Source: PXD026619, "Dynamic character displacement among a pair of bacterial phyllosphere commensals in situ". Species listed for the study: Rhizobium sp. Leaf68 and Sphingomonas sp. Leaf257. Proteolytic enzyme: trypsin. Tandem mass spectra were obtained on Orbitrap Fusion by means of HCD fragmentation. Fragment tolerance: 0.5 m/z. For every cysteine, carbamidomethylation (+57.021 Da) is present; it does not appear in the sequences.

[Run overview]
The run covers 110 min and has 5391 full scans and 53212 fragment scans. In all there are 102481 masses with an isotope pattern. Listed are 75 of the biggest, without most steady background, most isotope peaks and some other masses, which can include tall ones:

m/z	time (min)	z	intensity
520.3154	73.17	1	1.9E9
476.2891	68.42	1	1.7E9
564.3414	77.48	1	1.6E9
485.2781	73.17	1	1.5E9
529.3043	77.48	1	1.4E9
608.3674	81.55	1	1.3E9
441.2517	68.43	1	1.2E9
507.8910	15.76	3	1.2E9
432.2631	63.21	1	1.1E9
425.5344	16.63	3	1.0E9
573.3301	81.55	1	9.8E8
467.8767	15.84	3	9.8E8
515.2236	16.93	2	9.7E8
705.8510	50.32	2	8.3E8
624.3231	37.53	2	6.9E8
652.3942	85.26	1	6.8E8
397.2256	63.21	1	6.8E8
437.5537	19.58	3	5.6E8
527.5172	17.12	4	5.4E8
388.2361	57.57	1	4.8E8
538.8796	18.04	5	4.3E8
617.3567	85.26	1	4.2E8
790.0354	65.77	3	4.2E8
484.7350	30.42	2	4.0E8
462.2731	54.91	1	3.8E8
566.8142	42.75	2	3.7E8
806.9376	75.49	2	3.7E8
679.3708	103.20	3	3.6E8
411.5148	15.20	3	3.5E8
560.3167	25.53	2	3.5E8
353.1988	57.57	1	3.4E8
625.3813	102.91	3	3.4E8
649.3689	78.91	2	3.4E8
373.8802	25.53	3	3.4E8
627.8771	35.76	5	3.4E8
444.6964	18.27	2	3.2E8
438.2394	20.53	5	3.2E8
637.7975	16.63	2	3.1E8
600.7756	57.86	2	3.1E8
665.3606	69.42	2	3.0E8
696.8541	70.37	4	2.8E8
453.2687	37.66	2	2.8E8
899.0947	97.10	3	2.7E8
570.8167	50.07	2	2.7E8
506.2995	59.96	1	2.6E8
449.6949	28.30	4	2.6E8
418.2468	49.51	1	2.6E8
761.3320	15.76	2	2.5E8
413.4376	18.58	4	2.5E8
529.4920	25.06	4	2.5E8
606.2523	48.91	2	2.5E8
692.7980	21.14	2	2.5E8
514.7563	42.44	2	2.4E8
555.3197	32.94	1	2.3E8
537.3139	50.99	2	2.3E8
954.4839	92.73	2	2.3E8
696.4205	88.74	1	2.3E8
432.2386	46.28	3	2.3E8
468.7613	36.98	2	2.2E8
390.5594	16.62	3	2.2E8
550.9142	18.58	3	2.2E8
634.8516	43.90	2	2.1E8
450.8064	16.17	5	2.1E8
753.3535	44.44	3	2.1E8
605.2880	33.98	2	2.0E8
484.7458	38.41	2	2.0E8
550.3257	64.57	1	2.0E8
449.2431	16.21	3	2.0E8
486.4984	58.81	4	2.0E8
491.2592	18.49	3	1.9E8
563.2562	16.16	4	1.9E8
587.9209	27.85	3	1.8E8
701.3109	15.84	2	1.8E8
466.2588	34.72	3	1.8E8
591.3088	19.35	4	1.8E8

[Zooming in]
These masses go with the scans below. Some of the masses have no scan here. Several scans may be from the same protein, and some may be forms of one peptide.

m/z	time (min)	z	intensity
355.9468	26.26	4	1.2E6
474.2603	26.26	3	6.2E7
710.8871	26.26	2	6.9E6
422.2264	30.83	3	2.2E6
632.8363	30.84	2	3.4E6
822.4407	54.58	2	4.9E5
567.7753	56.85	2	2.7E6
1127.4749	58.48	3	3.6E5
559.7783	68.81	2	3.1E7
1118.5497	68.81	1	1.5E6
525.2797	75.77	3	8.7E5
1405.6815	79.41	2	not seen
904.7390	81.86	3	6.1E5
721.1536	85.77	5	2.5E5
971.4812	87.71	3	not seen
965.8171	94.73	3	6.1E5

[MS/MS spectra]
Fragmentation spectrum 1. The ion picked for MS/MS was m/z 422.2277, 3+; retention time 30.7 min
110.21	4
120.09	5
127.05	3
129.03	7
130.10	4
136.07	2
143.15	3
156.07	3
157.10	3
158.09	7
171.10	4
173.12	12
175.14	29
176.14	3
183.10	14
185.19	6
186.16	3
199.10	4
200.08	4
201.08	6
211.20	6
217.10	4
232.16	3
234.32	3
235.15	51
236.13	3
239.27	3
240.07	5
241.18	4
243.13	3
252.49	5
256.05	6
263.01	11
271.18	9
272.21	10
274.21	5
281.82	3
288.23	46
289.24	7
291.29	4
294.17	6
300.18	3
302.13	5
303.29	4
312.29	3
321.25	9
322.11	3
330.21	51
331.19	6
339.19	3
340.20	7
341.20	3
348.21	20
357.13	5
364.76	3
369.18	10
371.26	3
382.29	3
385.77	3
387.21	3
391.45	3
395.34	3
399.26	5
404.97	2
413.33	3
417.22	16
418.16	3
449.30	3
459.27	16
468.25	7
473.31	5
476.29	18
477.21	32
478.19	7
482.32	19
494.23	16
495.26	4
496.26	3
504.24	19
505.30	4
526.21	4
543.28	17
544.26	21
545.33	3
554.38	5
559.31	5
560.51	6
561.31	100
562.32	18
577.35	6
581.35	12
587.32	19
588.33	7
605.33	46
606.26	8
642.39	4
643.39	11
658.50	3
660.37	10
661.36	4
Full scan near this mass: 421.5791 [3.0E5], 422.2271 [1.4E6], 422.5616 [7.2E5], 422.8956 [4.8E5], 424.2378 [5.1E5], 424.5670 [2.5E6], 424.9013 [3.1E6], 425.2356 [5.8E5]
Likeliest peptide: HPIEQVGSELR
Certainty: confident
Also possible: none
Source protein: Ketol-acid reductoisomerase (ilvC, A0ABU5LRT0, Sphingomonas sanguinis)
Ion assignments: y1 at 175.14 | y2 at 288.23 | y3 at 417.22 | y4 at 504.24 | y5 at 561.31 | y6 at 660.37 | b2 at 235.15 | b3 at 348.21 | b4 at 477.21 | b5 at 605.33 | y2-NH3 at 271.18 | y5-H2O at 543.28 | y5-NH3 at 544.26 | y5-H2O++ at 272.21 | y6-NH3 at 643.39 | b3-H2O at 330.21 | b5-H2O at 587.32 | y8++ or b4-H2O at 459.27 | y3 isotope at 418.16 | b4 isotope at 478.19 | y4 isotope at 505.30 | y5-NH3 isotope at 545.33 | y5 isotope at 562.32 | b5 isotope at 606.26 | y6 isotope at 661.36

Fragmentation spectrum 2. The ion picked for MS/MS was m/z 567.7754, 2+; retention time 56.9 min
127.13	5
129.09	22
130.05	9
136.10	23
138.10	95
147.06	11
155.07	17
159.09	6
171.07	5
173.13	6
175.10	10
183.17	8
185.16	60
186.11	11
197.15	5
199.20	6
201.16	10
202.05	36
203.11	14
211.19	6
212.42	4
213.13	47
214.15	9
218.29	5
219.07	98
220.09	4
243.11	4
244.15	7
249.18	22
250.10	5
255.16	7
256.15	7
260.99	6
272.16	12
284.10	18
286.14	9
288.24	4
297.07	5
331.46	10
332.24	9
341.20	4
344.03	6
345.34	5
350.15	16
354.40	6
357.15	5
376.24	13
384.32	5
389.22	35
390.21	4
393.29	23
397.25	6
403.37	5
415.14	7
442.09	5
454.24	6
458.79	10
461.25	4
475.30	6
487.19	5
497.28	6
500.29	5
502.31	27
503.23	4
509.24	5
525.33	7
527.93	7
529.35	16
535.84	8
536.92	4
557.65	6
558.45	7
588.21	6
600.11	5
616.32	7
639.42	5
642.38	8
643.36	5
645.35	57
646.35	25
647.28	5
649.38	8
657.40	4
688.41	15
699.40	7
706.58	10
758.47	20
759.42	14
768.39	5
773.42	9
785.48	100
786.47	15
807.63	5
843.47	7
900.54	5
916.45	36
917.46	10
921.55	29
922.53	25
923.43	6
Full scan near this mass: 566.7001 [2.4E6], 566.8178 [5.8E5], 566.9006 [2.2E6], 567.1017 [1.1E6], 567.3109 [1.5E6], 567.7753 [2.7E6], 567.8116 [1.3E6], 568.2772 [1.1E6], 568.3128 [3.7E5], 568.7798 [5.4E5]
Likeliest peptide: AM(+15.99)MPWIGANK
Certainty: confident
Also possible: none
Source protein: Ketol-acid reductoisomerase (ilvC, A0ABU5LRT0, Sphingomonas sanguinis)
Ion assignments: y1 at 147.06 | y3 at 332.24 | y4 at 389.22 | y5 at 502.31 | y6 at 688.41 | y7 at 785.48 | y7++ at 393.29 | y8 at 916.45 | y8++ at 458.79 | b2 at 219.07 | b3 at 350.15 | y1-H2O at 129.09 | y2-H2O at 243.11 | y2-NH3 at 244.15 | y7-NH3 at 768.39 | b2-H2O at 201.16 | immonium W at 159.09 | y4 isotope at 390.21 | y5 isotope at 503.23 | y7 isotope at 786.47 | y8 isotope at 917.46

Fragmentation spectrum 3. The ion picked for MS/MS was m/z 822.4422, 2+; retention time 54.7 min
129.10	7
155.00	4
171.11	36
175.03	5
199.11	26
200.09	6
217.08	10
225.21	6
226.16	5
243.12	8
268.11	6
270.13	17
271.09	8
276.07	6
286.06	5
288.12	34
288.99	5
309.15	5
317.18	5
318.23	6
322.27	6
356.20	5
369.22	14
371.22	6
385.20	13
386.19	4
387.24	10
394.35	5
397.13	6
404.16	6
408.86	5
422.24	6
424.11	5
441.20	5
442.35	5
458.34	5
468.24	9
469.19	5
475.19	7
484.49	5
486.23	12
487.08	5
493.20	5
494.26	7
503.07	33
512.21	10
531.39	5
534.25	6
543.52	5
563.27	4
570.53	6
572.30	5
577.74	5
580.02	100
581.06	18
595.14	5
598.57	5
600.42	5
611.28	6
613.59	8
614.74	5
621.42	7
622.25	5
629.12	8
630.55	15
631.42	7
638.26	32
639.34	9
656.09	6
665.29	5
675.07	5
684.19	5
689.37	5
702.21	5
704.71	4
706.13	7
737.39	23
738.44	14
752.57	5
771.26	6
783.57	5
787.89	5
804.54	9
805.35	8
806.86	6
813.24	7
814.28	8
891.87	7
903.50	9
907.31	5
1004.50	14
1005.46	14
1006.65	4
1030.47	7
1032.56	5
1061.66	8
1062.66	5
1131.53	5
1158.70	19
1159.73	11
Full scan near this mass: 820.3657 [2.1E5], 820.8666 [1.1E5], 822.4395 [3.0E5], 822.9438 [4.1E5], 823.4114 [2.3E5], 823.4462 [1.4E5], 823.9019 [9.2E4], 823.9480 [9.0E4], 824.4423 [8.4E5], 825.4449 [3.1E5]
Likeliest peptide: VVADTPGPGIVYAQTR
Certainty: confident
Also possible: none
Source protein: DNA helicase RecQ (recQ, A0ABU5LMS5, Sphingomonas sanguinis)
Ion assignments: y1 at 175.03 | y2 at 276.07 | y3 at 404.16 | y4 at 475.19 | y5 at 638.26 | y9 at 1004.50 | y9++ at 503.07 | y11 at 1158.70 | y11++ at 580.02 | y12++ at 630.55 | b2 at 199.11 | b3 at 270.13 | b4 at 385.20 | b5 at 486.23 | y3-NH3 at 387.24 | b5-H2O at 468.24 | a2 at 171.11 | y6 or b8 at 737.39 | b5 isotope at 487.08 | y5 isotope at 639.34 | y11 isotope at 1159.73

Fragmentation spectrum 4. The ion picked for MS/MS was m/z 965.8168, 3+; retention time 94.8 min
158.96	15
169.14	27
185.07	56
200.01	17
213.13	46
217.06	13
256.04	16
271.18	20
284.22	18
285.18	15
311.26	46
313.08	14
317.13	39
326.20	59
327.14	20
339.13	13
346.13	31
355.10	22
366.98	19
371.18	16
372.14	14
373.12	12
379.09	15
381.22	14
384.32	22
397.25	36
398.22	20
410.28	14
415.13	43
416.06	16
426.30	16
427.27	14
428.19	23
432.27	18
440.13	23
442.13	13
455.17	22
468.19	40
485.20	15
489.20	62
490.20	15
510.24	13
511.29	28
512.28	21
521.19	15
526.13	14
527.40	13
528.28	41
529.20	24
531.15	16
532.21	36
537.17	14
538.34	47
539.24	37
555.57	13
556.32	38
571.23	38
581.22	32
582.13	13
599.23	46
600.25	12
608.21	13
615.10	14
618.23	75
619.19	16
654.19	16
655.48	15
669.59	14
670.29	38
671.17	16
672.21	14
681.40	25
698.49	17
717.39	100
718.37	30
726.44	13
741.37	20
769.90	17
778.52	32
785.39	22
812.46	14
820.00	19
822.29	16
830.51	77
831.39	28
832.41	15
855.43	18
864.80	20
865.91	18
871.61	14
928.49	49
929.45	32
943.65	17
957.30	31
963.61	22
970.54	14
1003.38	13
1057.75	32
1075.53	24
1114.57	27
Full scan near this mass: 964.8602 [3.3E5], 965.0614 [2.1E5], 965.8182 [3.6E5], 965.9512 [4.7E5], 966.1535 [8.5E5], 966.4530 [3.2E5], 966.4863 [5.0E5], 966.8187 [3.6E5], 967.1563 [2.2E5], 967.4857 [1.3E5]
Likeliest peptide: AIAQATPMADPSVSPVNMGNLIVEGDAAR
Certainty: confident
Also possible: none
Source protein: Lipoprotein (N4G62_02190, A0ABU5LM73, Sphingomonas sanguinis)
Ion assignments: y3 at 317.13 | y4 at 432.27 | y5 at 489.20 | y6 at 618.23 | y7 at 717.39 | y8 at 830.51 | y9 at 943.65 | y11 at 1114.57 | y15++ at 778.52 | y17++ at 871.61 | y19++ at 963.61 | b2 at 185.07 | b5 at 455.17 | b6 at 556.32 | b9 at 855.43 | b10 at 970.54 | y5 isotope at 490.20 | y6 isotope at 619.19 | y7 isotope at 718.37 | y8 isotope at 831.39

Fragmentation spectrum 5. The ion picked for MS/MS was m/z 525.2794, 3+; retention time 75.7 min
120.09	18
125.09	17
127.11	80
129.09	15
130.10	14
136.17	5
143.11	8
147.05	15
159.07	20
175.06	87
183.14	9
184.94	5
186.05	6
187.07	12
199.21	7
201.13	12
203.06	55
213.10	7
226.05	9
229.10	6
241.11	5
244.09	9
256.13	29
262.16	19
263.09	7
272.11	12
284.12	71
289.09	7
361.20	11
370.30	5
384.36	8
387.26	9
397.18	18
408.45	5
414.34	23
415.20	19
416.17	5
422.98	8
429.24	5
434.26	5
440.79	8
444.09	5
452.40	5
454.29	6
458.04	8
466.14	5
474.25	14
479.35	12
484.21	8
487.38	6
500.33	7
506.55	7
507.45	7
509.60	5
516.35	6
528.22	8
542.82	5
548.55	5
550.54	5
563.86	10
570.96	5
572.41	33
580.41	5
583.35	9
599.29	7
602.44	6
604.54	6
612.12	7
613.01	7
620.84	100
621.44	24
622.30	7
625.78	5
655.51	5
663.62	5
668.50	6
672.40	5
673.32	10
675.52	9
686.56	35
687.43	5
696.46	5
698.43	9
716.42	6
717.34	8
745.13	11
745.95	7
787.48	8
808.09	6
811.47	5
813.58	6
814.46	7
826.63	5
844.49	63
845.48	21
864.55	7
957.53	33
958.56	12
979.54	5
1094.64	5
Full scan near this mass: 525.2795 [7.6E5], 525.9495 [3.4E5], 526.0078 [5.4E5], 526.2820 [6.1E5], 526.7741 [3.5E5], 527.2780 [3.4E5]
Likeliest peptide: AMMPWIGANKLVDK
Certainty: confident
Also possible: none
Source protein: Ketol-acid reductoisomerase (ilvC, A0ABU5LRT0, Sphingomonas sanguinis)
Ion assignments: y1 at 147.05 | y2 at 262.16 | y3 at 361.20 | y4 at 474.25 | y5 at 602.44 | y6 at 716.42 | y7 at 787.48 | y8 at 844.49 | y8++ at 422.98 | y9 at 957.53 | y9++ at 479.35 | y10++ at 572.41 | y11++ at 620.84 | y12++ at 686.56 | y12+++ at 458.04 | b2 at 203.06 | y1-H2O at 129.09 | y2-H2O at 244.09 | y6-H2O at 698.43 | a2 at 175.06 | immonium W at 159.07 | y8 isotope at 845.48 | y9 isotope at 958.56

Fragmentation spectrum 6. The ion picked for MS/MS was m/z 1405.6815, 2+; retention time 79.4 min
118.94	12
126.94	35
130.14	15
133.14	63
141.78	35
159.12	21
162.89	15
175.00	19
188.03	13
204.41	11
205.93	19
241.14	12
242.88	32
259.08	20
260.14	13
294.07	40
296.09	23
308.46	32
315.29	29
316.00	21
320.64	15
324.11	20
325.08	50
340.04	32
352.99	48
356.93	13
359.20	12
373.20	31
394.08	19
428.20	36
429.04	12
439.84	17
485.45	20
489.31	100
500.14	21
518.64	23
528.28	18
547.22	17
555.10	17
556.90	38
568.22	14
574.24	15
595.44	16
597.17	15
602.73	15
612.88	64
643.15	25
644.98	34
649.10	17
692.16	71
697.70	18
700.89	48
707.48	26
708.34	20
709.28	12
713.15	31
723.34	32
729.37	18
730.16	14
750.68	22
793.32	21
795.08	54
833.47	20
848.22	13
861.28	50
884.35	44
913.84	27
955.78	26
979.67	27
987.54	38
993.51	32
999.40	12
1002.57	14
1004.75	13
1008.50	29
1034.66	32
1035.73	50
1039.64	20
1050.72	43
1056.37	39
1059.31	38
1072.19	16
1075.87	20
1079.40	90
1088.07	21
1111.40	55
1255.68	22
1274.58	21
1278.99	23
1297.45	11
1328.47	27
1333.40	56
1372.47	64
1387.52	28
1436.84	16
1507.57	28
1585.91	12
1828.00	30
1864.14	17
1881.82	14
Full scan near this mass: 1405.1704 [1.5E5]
Likeliest peptide: no confident match

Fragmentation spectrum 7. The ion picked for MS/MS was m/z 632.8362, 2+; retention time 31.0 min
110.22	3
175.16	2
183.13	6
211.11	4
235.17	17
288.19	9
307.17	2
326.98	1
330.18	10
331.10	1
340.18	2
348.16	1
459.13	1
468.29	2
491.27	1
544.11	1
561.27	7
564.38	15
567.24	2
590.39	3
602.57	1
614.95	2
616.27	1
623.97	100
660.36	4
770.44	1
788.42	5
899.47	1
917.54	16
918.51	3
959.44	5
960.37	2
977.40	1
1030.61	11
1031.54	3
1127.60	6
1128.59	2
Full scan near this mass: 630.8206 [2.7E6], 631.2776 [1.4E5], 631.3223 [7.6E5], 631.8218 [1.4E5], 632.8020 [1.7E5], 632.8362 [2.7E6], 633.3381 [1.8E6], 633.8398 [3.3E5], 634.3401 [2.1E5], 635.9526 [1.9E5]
Same neutral mass as scan 1, at another charge and at about the same time. Shared peaks include scan 1's b2, b3, y1, y2, y5 and y6.
Likeliest peptide: HPIEQVGSELR
Certainty: confident
Also possible: none
Source protein: Ketol-acid reductoisomerase (ilvC, A0ABU5LRT0, Sphingomonas sanguinis)
Ion assignments: y1 at 175.16 | y2 at 288.19 | y5 at 561.27 | y6 at 660.36 | y7 at 788.42 | y8 at 917.54 | y9 at 1030.61 | y10 at 1127.60 | y10++ at 564.38 | b2 at 235.17 | b3 at 348.16 | y7-H2O at 770.44 | y8-H2O at 899.47 | b3-H2O at 330.18 | b9-H2O at 959.44 | precursor-H2O++ at 623.97 | y8 isotope at 918.51 | y9 isotope at 1031.54 | y10 isotope at 1128.59

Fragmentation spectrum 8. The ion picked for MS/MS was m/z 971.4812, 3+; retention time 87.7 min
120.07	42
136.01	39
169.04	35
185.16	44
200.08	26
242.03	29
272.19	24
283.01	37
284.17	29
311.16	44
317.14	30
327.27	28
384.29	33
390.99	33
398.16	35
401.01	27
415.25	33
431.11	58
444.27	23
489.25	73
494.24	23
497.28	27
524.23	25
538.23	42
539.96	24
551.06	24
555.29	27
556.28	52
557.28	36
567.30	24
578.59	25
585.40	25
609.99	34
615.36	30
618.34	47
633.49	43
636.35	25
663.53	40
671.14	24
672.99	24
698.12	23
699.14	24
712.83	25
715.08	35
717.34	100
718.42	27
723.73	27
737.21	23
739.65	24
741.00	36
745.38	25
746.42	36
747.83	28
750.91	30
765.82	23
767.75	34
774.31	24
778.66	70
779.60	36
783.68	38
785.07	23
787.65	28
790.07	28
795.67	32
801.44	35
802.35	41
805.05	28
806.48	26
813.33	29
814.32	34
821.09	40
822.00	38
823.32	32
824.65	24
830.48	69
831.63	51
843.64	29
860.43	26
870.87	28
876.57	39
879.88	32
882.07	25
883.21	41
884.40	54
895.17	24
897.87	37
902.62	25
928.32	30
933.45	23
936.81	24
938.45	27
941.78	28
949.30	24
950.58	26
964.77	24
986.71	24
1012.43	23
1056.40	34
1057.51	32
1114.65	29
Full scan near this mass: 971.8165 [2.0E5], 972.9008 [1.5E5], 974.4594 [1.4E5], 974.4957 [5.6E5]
Likeliest peptide: AIAQATPM(+15.99)ADPSVSPVNMGNLIVEGDAAR as its M+1 isotope
Certainty: probable
Also possible: none
Source protein: Lipoprotein (N4G62_02190, A0ABU5LM73, Sphingomonas sanguinis)
Ion assignments: y3 at 317.14 | y5 at 489.25 | y6 at 618.34 | y7 at 717.34 | y8 at 830.48 | y11 at 1114.65 | y15++ at 778.66 | y21++ at 1056.40 | b2 at 185.16 | b4 at 384.29 | b6 at 556.28 | b7-NH3 at 636.35 | y7 isotope at 718.42

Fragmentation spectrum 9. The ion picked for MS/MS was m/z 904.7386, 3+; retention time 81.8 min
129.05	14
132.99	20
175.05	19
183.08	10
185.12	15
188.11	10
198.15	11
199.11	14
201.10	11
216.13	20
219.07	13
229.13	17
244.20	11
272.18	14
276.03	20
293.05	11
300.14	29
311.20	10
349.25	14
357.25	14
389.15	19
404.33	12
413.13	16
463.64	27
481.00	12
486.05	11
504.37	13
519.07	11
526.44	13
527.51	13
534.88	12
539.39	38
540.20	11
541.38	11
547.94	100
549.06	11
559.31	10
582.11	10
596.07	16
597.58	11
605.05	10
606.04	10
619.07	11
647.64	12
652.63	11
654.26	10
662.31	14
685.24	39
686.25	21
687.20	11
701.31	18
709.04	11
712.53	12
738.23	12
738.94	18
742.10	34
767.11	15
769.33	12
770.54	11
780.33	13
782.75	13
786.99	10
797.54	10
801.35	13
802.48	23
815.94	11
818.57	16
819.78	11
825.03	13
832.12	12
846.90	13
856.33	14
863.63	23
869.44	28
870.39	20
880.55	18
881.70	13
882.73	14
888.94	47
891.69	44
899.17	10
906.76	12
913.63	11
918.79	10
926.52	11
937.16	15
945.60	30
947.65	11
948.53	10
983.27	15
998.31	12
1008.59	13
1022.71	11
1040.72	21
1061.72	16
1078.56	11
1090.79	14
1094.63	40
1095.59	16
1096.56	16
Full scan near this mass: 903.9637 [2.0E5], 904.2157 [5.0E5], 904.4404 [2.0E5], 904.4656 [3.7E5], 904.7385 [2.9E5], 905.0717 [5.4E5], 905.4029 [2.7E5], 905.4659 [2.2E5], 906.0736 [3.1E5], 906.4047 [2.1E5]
Likeliest peptide: IDCDQDAIWLICDPAGPACHTGAR
Certainty: confident
Also possible: none
Source protein: Phosphoribosyl-AMP cyclohydrolase (hisI, A0ABU5LLE0, Sphingomonas sanguinis)
Ion assignments: y1 at 175.05 | y4 at 404.33 | y5 at 541.38 | y6 at 701.31 | y8 at 869.44 | y9 at 926.52 | y11 at 1094.63 | y11++ at 547.94 | y13++ at 685.24 | y14++ at 742.10 | y16++ at 891.69 | b2 at 229.13 | b3 at 389.15 | a2 at 201.10 | y11 isotope at 1095.59

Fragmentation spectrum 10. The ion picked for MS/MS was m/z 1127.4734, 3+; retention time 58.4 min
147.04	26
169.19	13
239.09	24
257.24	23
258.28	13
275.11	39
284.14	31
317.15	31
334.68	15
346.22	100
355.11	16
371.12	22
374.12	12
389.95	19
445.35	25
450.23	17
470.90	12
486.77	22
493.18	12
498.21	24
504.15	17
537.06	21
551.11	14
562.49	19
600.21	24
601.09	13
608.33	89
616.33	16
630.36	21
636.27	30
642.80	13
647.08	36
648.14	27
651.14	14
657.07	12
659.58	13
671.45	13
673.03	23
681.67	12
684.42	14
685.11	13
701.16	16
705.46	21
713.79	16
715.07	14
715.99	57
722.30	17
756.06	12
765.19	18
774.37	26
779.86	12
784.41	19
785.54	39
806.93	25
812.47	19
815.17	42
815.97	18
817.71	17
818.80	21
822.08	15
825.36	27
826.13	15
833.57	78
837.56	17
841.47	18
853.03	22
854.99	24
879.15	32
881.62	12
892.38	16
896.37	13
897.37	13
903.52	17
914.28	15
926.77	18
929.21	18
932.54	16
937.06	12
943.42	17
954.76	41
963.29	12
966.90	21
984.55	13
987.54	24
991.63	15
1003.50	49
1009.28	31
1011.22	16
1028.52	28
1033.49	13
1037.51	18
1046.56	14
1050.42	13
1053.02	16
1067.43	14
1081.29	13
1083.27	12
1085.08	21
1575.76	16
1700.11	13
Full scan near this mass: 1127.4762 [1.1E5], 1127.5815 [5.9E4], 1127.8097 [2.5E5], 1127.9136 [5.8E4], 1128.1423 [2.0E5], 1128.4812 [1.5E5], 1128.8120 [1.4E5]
Likeliest peptide: HFGEELAEDCGNCDNCLGSPDAVDATTVAQK
Certainty: confident
Also possible: none
Source protein: DNA helicase RecQ (recQ, A0ABU5LMS5, Sphingomonas sanguinis)
Ion assignments: y1 at 147.04 | y2 at 275.11 | y3 at 346.22 | y4 at 445.35 | y8 at 833.57 | y9 at 932.54 | y10 at 1003.50 | y12++ at 608.33 | b5 at 600.21 | b7 at 784.41 | b9 at 1028.52 | b16++ at 954.76 | y6-NH3 at 630.36 | b5 isotope at 601.09

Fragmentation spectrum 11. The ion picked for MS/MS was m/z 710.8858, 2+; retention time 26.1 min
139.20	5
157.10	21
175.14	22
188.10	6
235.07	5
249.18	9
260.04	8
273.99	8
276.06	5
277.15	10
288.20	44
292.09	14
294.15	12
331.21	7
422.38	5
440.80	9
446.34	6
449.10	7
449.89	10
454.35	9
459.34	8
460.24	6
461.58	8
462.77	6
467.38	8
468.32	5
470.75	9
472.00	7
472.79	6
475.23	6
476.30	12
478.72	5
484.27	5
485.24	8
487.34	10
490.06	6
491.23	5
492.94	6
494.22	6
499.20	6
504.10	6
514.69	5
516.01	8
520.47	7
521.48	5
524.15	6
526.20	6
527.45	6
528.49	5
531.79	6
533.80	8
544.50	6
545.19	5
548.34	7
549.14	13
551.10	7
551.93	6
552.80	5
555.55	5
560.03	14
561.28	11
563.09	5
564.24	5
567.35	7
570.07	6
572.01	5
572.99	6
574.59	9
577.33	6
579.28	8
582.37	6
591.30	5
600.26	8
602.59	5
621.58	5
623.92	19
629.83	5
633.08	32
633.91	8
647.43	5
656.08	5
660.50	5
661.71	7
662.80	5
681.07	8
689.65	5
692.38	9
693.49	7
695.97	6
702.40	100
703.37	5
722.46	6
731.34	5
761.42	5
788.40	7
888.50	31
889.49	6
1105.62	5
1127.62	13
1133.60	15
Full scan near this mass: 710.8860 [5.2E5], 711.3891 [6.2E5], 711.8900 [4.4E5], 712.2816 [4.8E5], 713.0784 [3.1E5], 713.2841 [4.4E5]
Relative to scan 1, the neutral mass is about 156.10 Da heavier. Recurring here: scan 1's y1, y2 and y5. Shifted by that mass: scan 1's b5 to 761.42 (b6 here).
Likeliest peptide: RHPIEQVGSELR
Certainty: confident
Also possible: none
Source protein: Ketol-acid reductoisomerase (ilvC, A0ABU5LRT0, Sphingomonas sanguinis)
Ion assignments: y1 at 175.14 | y2 at 288.20 | y5 at 561.28 | y7 at 788.40 | y10 at 1127.62 | y11++ at 633.08 | b2 at 294.15 | b6 at 761.42 | b10 at 1133.60 | y1-H2O at 157.10 | b2-H2O at 276.06 | b2-NH3 at 277.15 | a4 at 476.30 | a10 at 1105.62 | b4-NH3 or y4-NH3 at 487.34 | b11++ or y11-H2O++ at 623.92

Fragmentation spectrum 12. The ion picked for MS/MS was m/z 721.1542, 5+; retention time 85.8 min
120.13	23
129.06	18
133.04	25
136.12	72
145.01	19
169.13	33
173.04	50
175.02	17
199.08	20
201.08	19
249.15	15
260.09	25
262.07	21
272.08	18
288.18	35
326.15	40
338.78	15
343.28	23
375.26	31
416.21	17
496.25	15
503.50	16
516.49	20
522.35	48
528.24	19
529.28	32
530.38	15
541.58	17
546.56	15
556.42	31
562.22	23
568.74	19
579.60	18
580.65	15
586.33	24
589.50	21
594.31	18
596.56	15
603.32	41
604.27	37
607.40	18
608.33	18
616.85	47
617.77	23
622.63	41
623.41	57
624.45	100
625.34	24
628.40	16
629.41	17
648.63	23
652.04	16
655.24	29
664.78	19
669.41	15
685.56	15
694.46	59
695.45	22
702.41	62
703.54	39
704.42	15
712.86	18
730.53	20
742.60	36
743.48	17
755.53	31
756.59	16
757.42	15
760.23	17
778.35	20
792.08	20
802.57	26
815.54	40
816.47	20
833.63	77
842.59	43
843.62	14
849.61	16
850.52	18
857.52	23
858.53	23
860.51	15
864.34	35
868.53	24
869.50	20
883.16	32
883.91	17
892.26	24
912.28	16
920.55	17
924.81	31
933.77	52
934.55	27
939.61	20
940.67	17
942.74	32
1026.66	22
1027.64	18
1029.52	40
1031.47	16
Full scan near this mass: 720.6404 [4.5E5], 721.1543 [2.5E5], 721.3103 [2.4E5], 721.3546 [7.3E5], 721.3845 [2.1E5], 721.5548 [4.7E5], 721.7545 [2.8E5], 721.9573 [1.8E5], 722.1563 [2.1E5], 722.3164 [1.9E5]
Likeliest peptide: no peptide assigned

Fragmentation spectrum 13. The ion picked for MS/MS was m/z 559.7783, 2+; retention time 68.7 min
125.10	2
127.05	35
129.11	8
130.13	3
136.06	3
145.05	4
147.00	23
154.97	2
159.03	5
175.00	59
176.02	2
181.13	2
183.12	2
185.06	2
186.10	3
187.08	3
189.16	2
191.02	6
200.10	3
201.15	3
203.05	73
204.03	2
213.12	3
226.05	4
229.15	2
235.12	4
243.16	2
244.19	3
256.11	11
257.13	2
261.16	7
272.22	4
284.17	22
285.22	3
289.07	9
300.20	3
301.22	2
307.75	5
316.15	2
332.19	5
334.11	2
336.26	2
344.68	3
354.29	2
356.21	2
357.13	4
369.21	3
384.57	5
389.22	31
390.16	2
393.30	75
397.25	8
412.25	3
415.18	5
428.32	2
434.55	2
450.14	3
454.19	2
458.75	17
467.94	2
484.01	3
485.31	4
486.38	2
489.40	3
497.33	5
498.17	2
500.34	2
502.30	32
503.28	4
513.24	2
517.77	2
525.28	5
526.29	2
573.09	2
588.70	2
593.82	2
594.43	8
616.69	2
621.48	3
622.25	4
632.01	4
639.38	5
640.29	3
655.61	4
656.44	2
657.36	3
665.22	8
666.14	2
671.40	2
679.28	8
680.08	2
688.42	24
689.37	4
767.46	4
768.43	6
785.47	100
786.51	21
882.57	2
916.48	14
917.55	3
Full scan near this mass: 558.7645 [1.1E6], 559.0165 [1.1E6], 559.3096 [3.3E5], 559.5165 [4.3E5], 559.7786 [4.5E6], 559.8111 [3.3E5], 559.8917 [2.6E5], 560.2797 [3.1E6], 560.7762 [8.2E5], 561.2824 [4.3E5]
Against scan 2, the neutral mass is about 15.99 Da lighter. Recurring here: that scan's y3, y4, y5, y6, y7, y7++, y8 and y8++. Moved by the same mass: scan 2's b2 to 203.05, b3 to 334.11.
Likeliest peptide: AMMPWIGANK
Certainty: confident
Also possible: none
Source protein: Ketol-acid reductoisomerase (ilvC, A0ABU5LRT0, Sphingomonas sanguinis)
Ion assignments: y1 at 147.00 | y2 at 261.16 | y3 at 332.19 | y4 at 389.22 | y5 at 502.30 | y6 at 688.42 | y7 at 785.47 | y7++ at 393.30 | y8 at 916.48 | y8++ at 458.75 | b2 at 203.05 | b3 at 334.11 | y1-H2O at 129.11 | y5-NH3 at 485.31 | y7-NH3 at 768.43 | b2-H2O at 185.06 | a2 at 175.00 | immonium W at 159.03 | y4 isotope at 390.16 | y5-NH3 isotope at 486.38 | y5 isotope at 503.28 | y6 isotope at 689.37 | y7 isotope at 786.51 | y8 isotope at 917.55

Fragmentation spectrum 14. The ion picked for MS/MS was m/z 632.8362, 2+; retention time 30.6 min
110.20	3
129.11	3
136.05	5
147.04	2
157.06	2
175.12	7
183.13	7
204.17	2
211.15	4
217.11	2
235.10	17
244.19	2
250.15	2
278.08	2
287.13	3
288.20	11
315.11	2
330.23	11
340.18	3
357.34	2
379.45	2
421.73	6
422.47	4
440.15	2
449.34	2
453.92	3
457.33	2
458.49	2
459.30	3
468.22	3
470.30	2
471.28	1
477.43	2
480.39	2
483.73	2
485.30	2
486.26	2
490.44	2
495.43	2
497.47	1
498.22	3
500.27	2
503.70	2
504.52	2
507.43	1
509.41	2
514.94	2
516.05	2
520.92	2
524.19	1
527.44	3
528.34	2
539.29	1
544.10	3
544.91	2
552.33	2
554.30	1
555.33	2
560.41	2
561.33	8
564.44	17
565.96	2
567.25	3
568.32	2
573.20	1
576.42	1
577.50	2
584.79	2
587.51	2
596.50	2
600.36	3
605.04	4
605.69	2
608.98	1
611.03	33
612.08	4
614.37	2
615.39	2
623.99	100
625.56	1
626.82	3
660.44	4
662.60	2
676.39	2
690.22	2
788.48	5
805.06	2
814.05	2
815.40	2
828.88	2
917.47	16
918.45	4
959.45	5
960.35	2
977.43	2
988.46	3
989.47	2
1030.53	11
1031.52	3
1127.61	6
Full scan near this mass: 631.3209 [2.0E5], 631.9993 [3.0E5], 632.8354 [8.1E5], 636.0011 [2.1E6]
The same precursor as scan 7 and at about the same time. The peaks in common include that scan's y2, y5, y6, y7, y8, y9, y10 and y10++.
Likeliest peptide: HPIEQVGSELR
Certainty: confident
Also possible: none
Source protein: Ketol-acid reductoisomerase (ilvC, A0ABU5LRT0, Sphingomonas sanguinis)
Ion assignments: y1 at 175.12 | y2 at 288.20 | y5 at 561.33 | y6 at 660.44 | y7 at 788.48 | y8 at 917.47 | y9 at 1030.53 | y10 at 1127.61 | y10++ at 564.44 | b2 at 235.10 | b3-H2O at 330.23 | b9-H2O at 959.45 | precursor-H2O++ at 623.99 | y8 isotope at 918.45 | y9 isotope at 1031.52

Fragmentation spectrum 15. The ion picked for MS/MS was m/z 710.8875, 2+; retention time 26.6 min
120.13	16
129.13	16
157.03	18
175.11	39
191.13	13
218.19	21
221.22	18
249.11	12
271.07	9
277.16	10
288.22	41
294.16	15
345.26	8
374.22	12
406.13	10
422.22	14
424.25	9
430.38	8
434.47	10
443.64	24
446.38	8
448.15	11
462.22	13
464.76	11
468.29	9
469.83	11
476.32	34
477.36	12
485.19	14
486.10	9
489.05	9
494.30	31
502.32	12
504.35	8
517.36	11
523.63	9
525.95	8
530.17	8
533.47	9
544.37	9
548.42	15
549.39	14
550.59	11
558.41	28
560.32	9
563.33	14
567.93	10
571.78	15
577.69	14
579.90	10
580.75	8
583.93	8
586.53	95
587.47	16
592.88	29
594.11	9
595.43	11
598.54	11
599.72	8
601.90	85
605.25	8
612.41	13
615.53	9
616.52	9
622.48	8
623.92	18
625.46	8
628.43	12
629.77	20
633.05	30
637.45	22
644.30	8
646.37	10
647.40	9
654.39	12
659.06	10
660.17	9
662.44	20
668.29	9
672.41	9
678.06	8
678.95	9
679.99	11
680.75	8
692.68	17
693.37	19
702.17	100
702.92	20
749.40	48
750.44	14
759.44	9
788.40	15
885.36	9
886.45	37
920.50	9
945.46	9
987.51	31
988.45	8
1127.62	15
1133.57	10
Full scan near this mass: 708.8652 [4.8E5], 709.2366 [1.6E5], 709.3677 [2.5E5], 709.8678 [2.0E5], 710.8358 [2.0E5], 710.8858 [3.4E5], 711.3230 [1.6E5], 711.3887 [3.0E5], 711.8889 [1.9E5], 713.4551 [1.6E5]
Same precursor as scan 11 and at about the same time. Shared peaks include that scan's b2, b10, y1, y2, y7 and y10.
Likeliest peptide: RHPIEQVGSELR
Certainty: confident
Also possible: none
Source protein: Ketol-acid reductoisomerase (ilvC, A0ABU5LRT0, Sphingomonas sanguinis)
Ion assignments: y1 at 175.11 | y2 at 288.22 | y7 at 788.40 | y10 at 1127.62 | b2 at 294.16 | b10 at 1133.57 | y1-H2O at 157.03 | b2-NH3 at 277.16 | b3-NH3 at 374.22 | b9-NH3 at 987.51 | a1 at 129.13 | a4 at 476.32 | a5 at 605.25 | precursor-H2O++ at 702.17 | b9-NH3 isotope at 988.45

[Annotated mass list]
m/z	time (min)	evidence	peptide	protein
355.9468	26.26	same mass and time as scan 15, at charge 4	RHPIEQVGSELR	ilvC
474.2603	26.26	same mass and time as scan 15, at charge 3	RHPIEQVGSELR	ilvC
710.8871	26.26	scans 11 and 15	RHPIEQVGSELR	ilvC
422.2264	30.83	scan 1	HPIEQVGSELR	ilvC
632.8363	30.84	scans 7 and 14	HPIEQVGSELR	ilvC
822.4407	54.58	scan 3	VVADTPGPGIVYAQTR	recQ
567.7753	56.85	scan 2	AM(+15.99)MPWIGANK	ilvC
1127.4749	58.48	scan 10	HFGEELAEDCGNCDNCLGSPDAVDATTVAQK	recQ
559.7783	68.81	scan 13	AMMPWIGANK	ilvC
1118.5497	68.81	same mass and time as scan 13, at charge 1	AMMPWIGANK	ilvC
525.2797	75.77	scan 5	AMMPWIGANKLVDK	ilvC
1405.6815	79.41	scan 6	unknown	-
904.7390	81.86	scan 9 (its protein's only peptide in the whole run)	IDCDQDAIWLICDPAGPACHTGAR	hisI (rests on one peptide)
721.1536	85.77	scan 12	unknown	-
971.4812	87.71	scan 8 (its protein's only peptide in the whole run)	AIAQATPM(+15.99)ADPSVSPVNMGNLIVEGDAAR as its M+1 isotope	Lipoprotein (A0ABU5LM73) (rests on one peptide)
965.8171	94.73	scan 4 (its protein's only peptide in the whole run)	AIAQATPMADPSVSPVNMGNLIVEGDAAR	Lipoprotein (A0ABU5LM73) (rests on one peptide)

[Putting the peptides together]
- Scans 1, 2, 5, 7, 11, 13, 14 and 15: 4 peptides of Ketol-acid reductoisomerase (ilvC, A0ABU5LRT0, Sphingomonas sanguinis). These scans cover residues 311-336 of its 339 residues.
- Scans 3 and 10: 2 peptides of DNA helicase RecQ (recQ, A0ABU5LMS5, Sphingomonas sanguinis). These scans cover residues 220-235 and 376-406 of its 589 residues.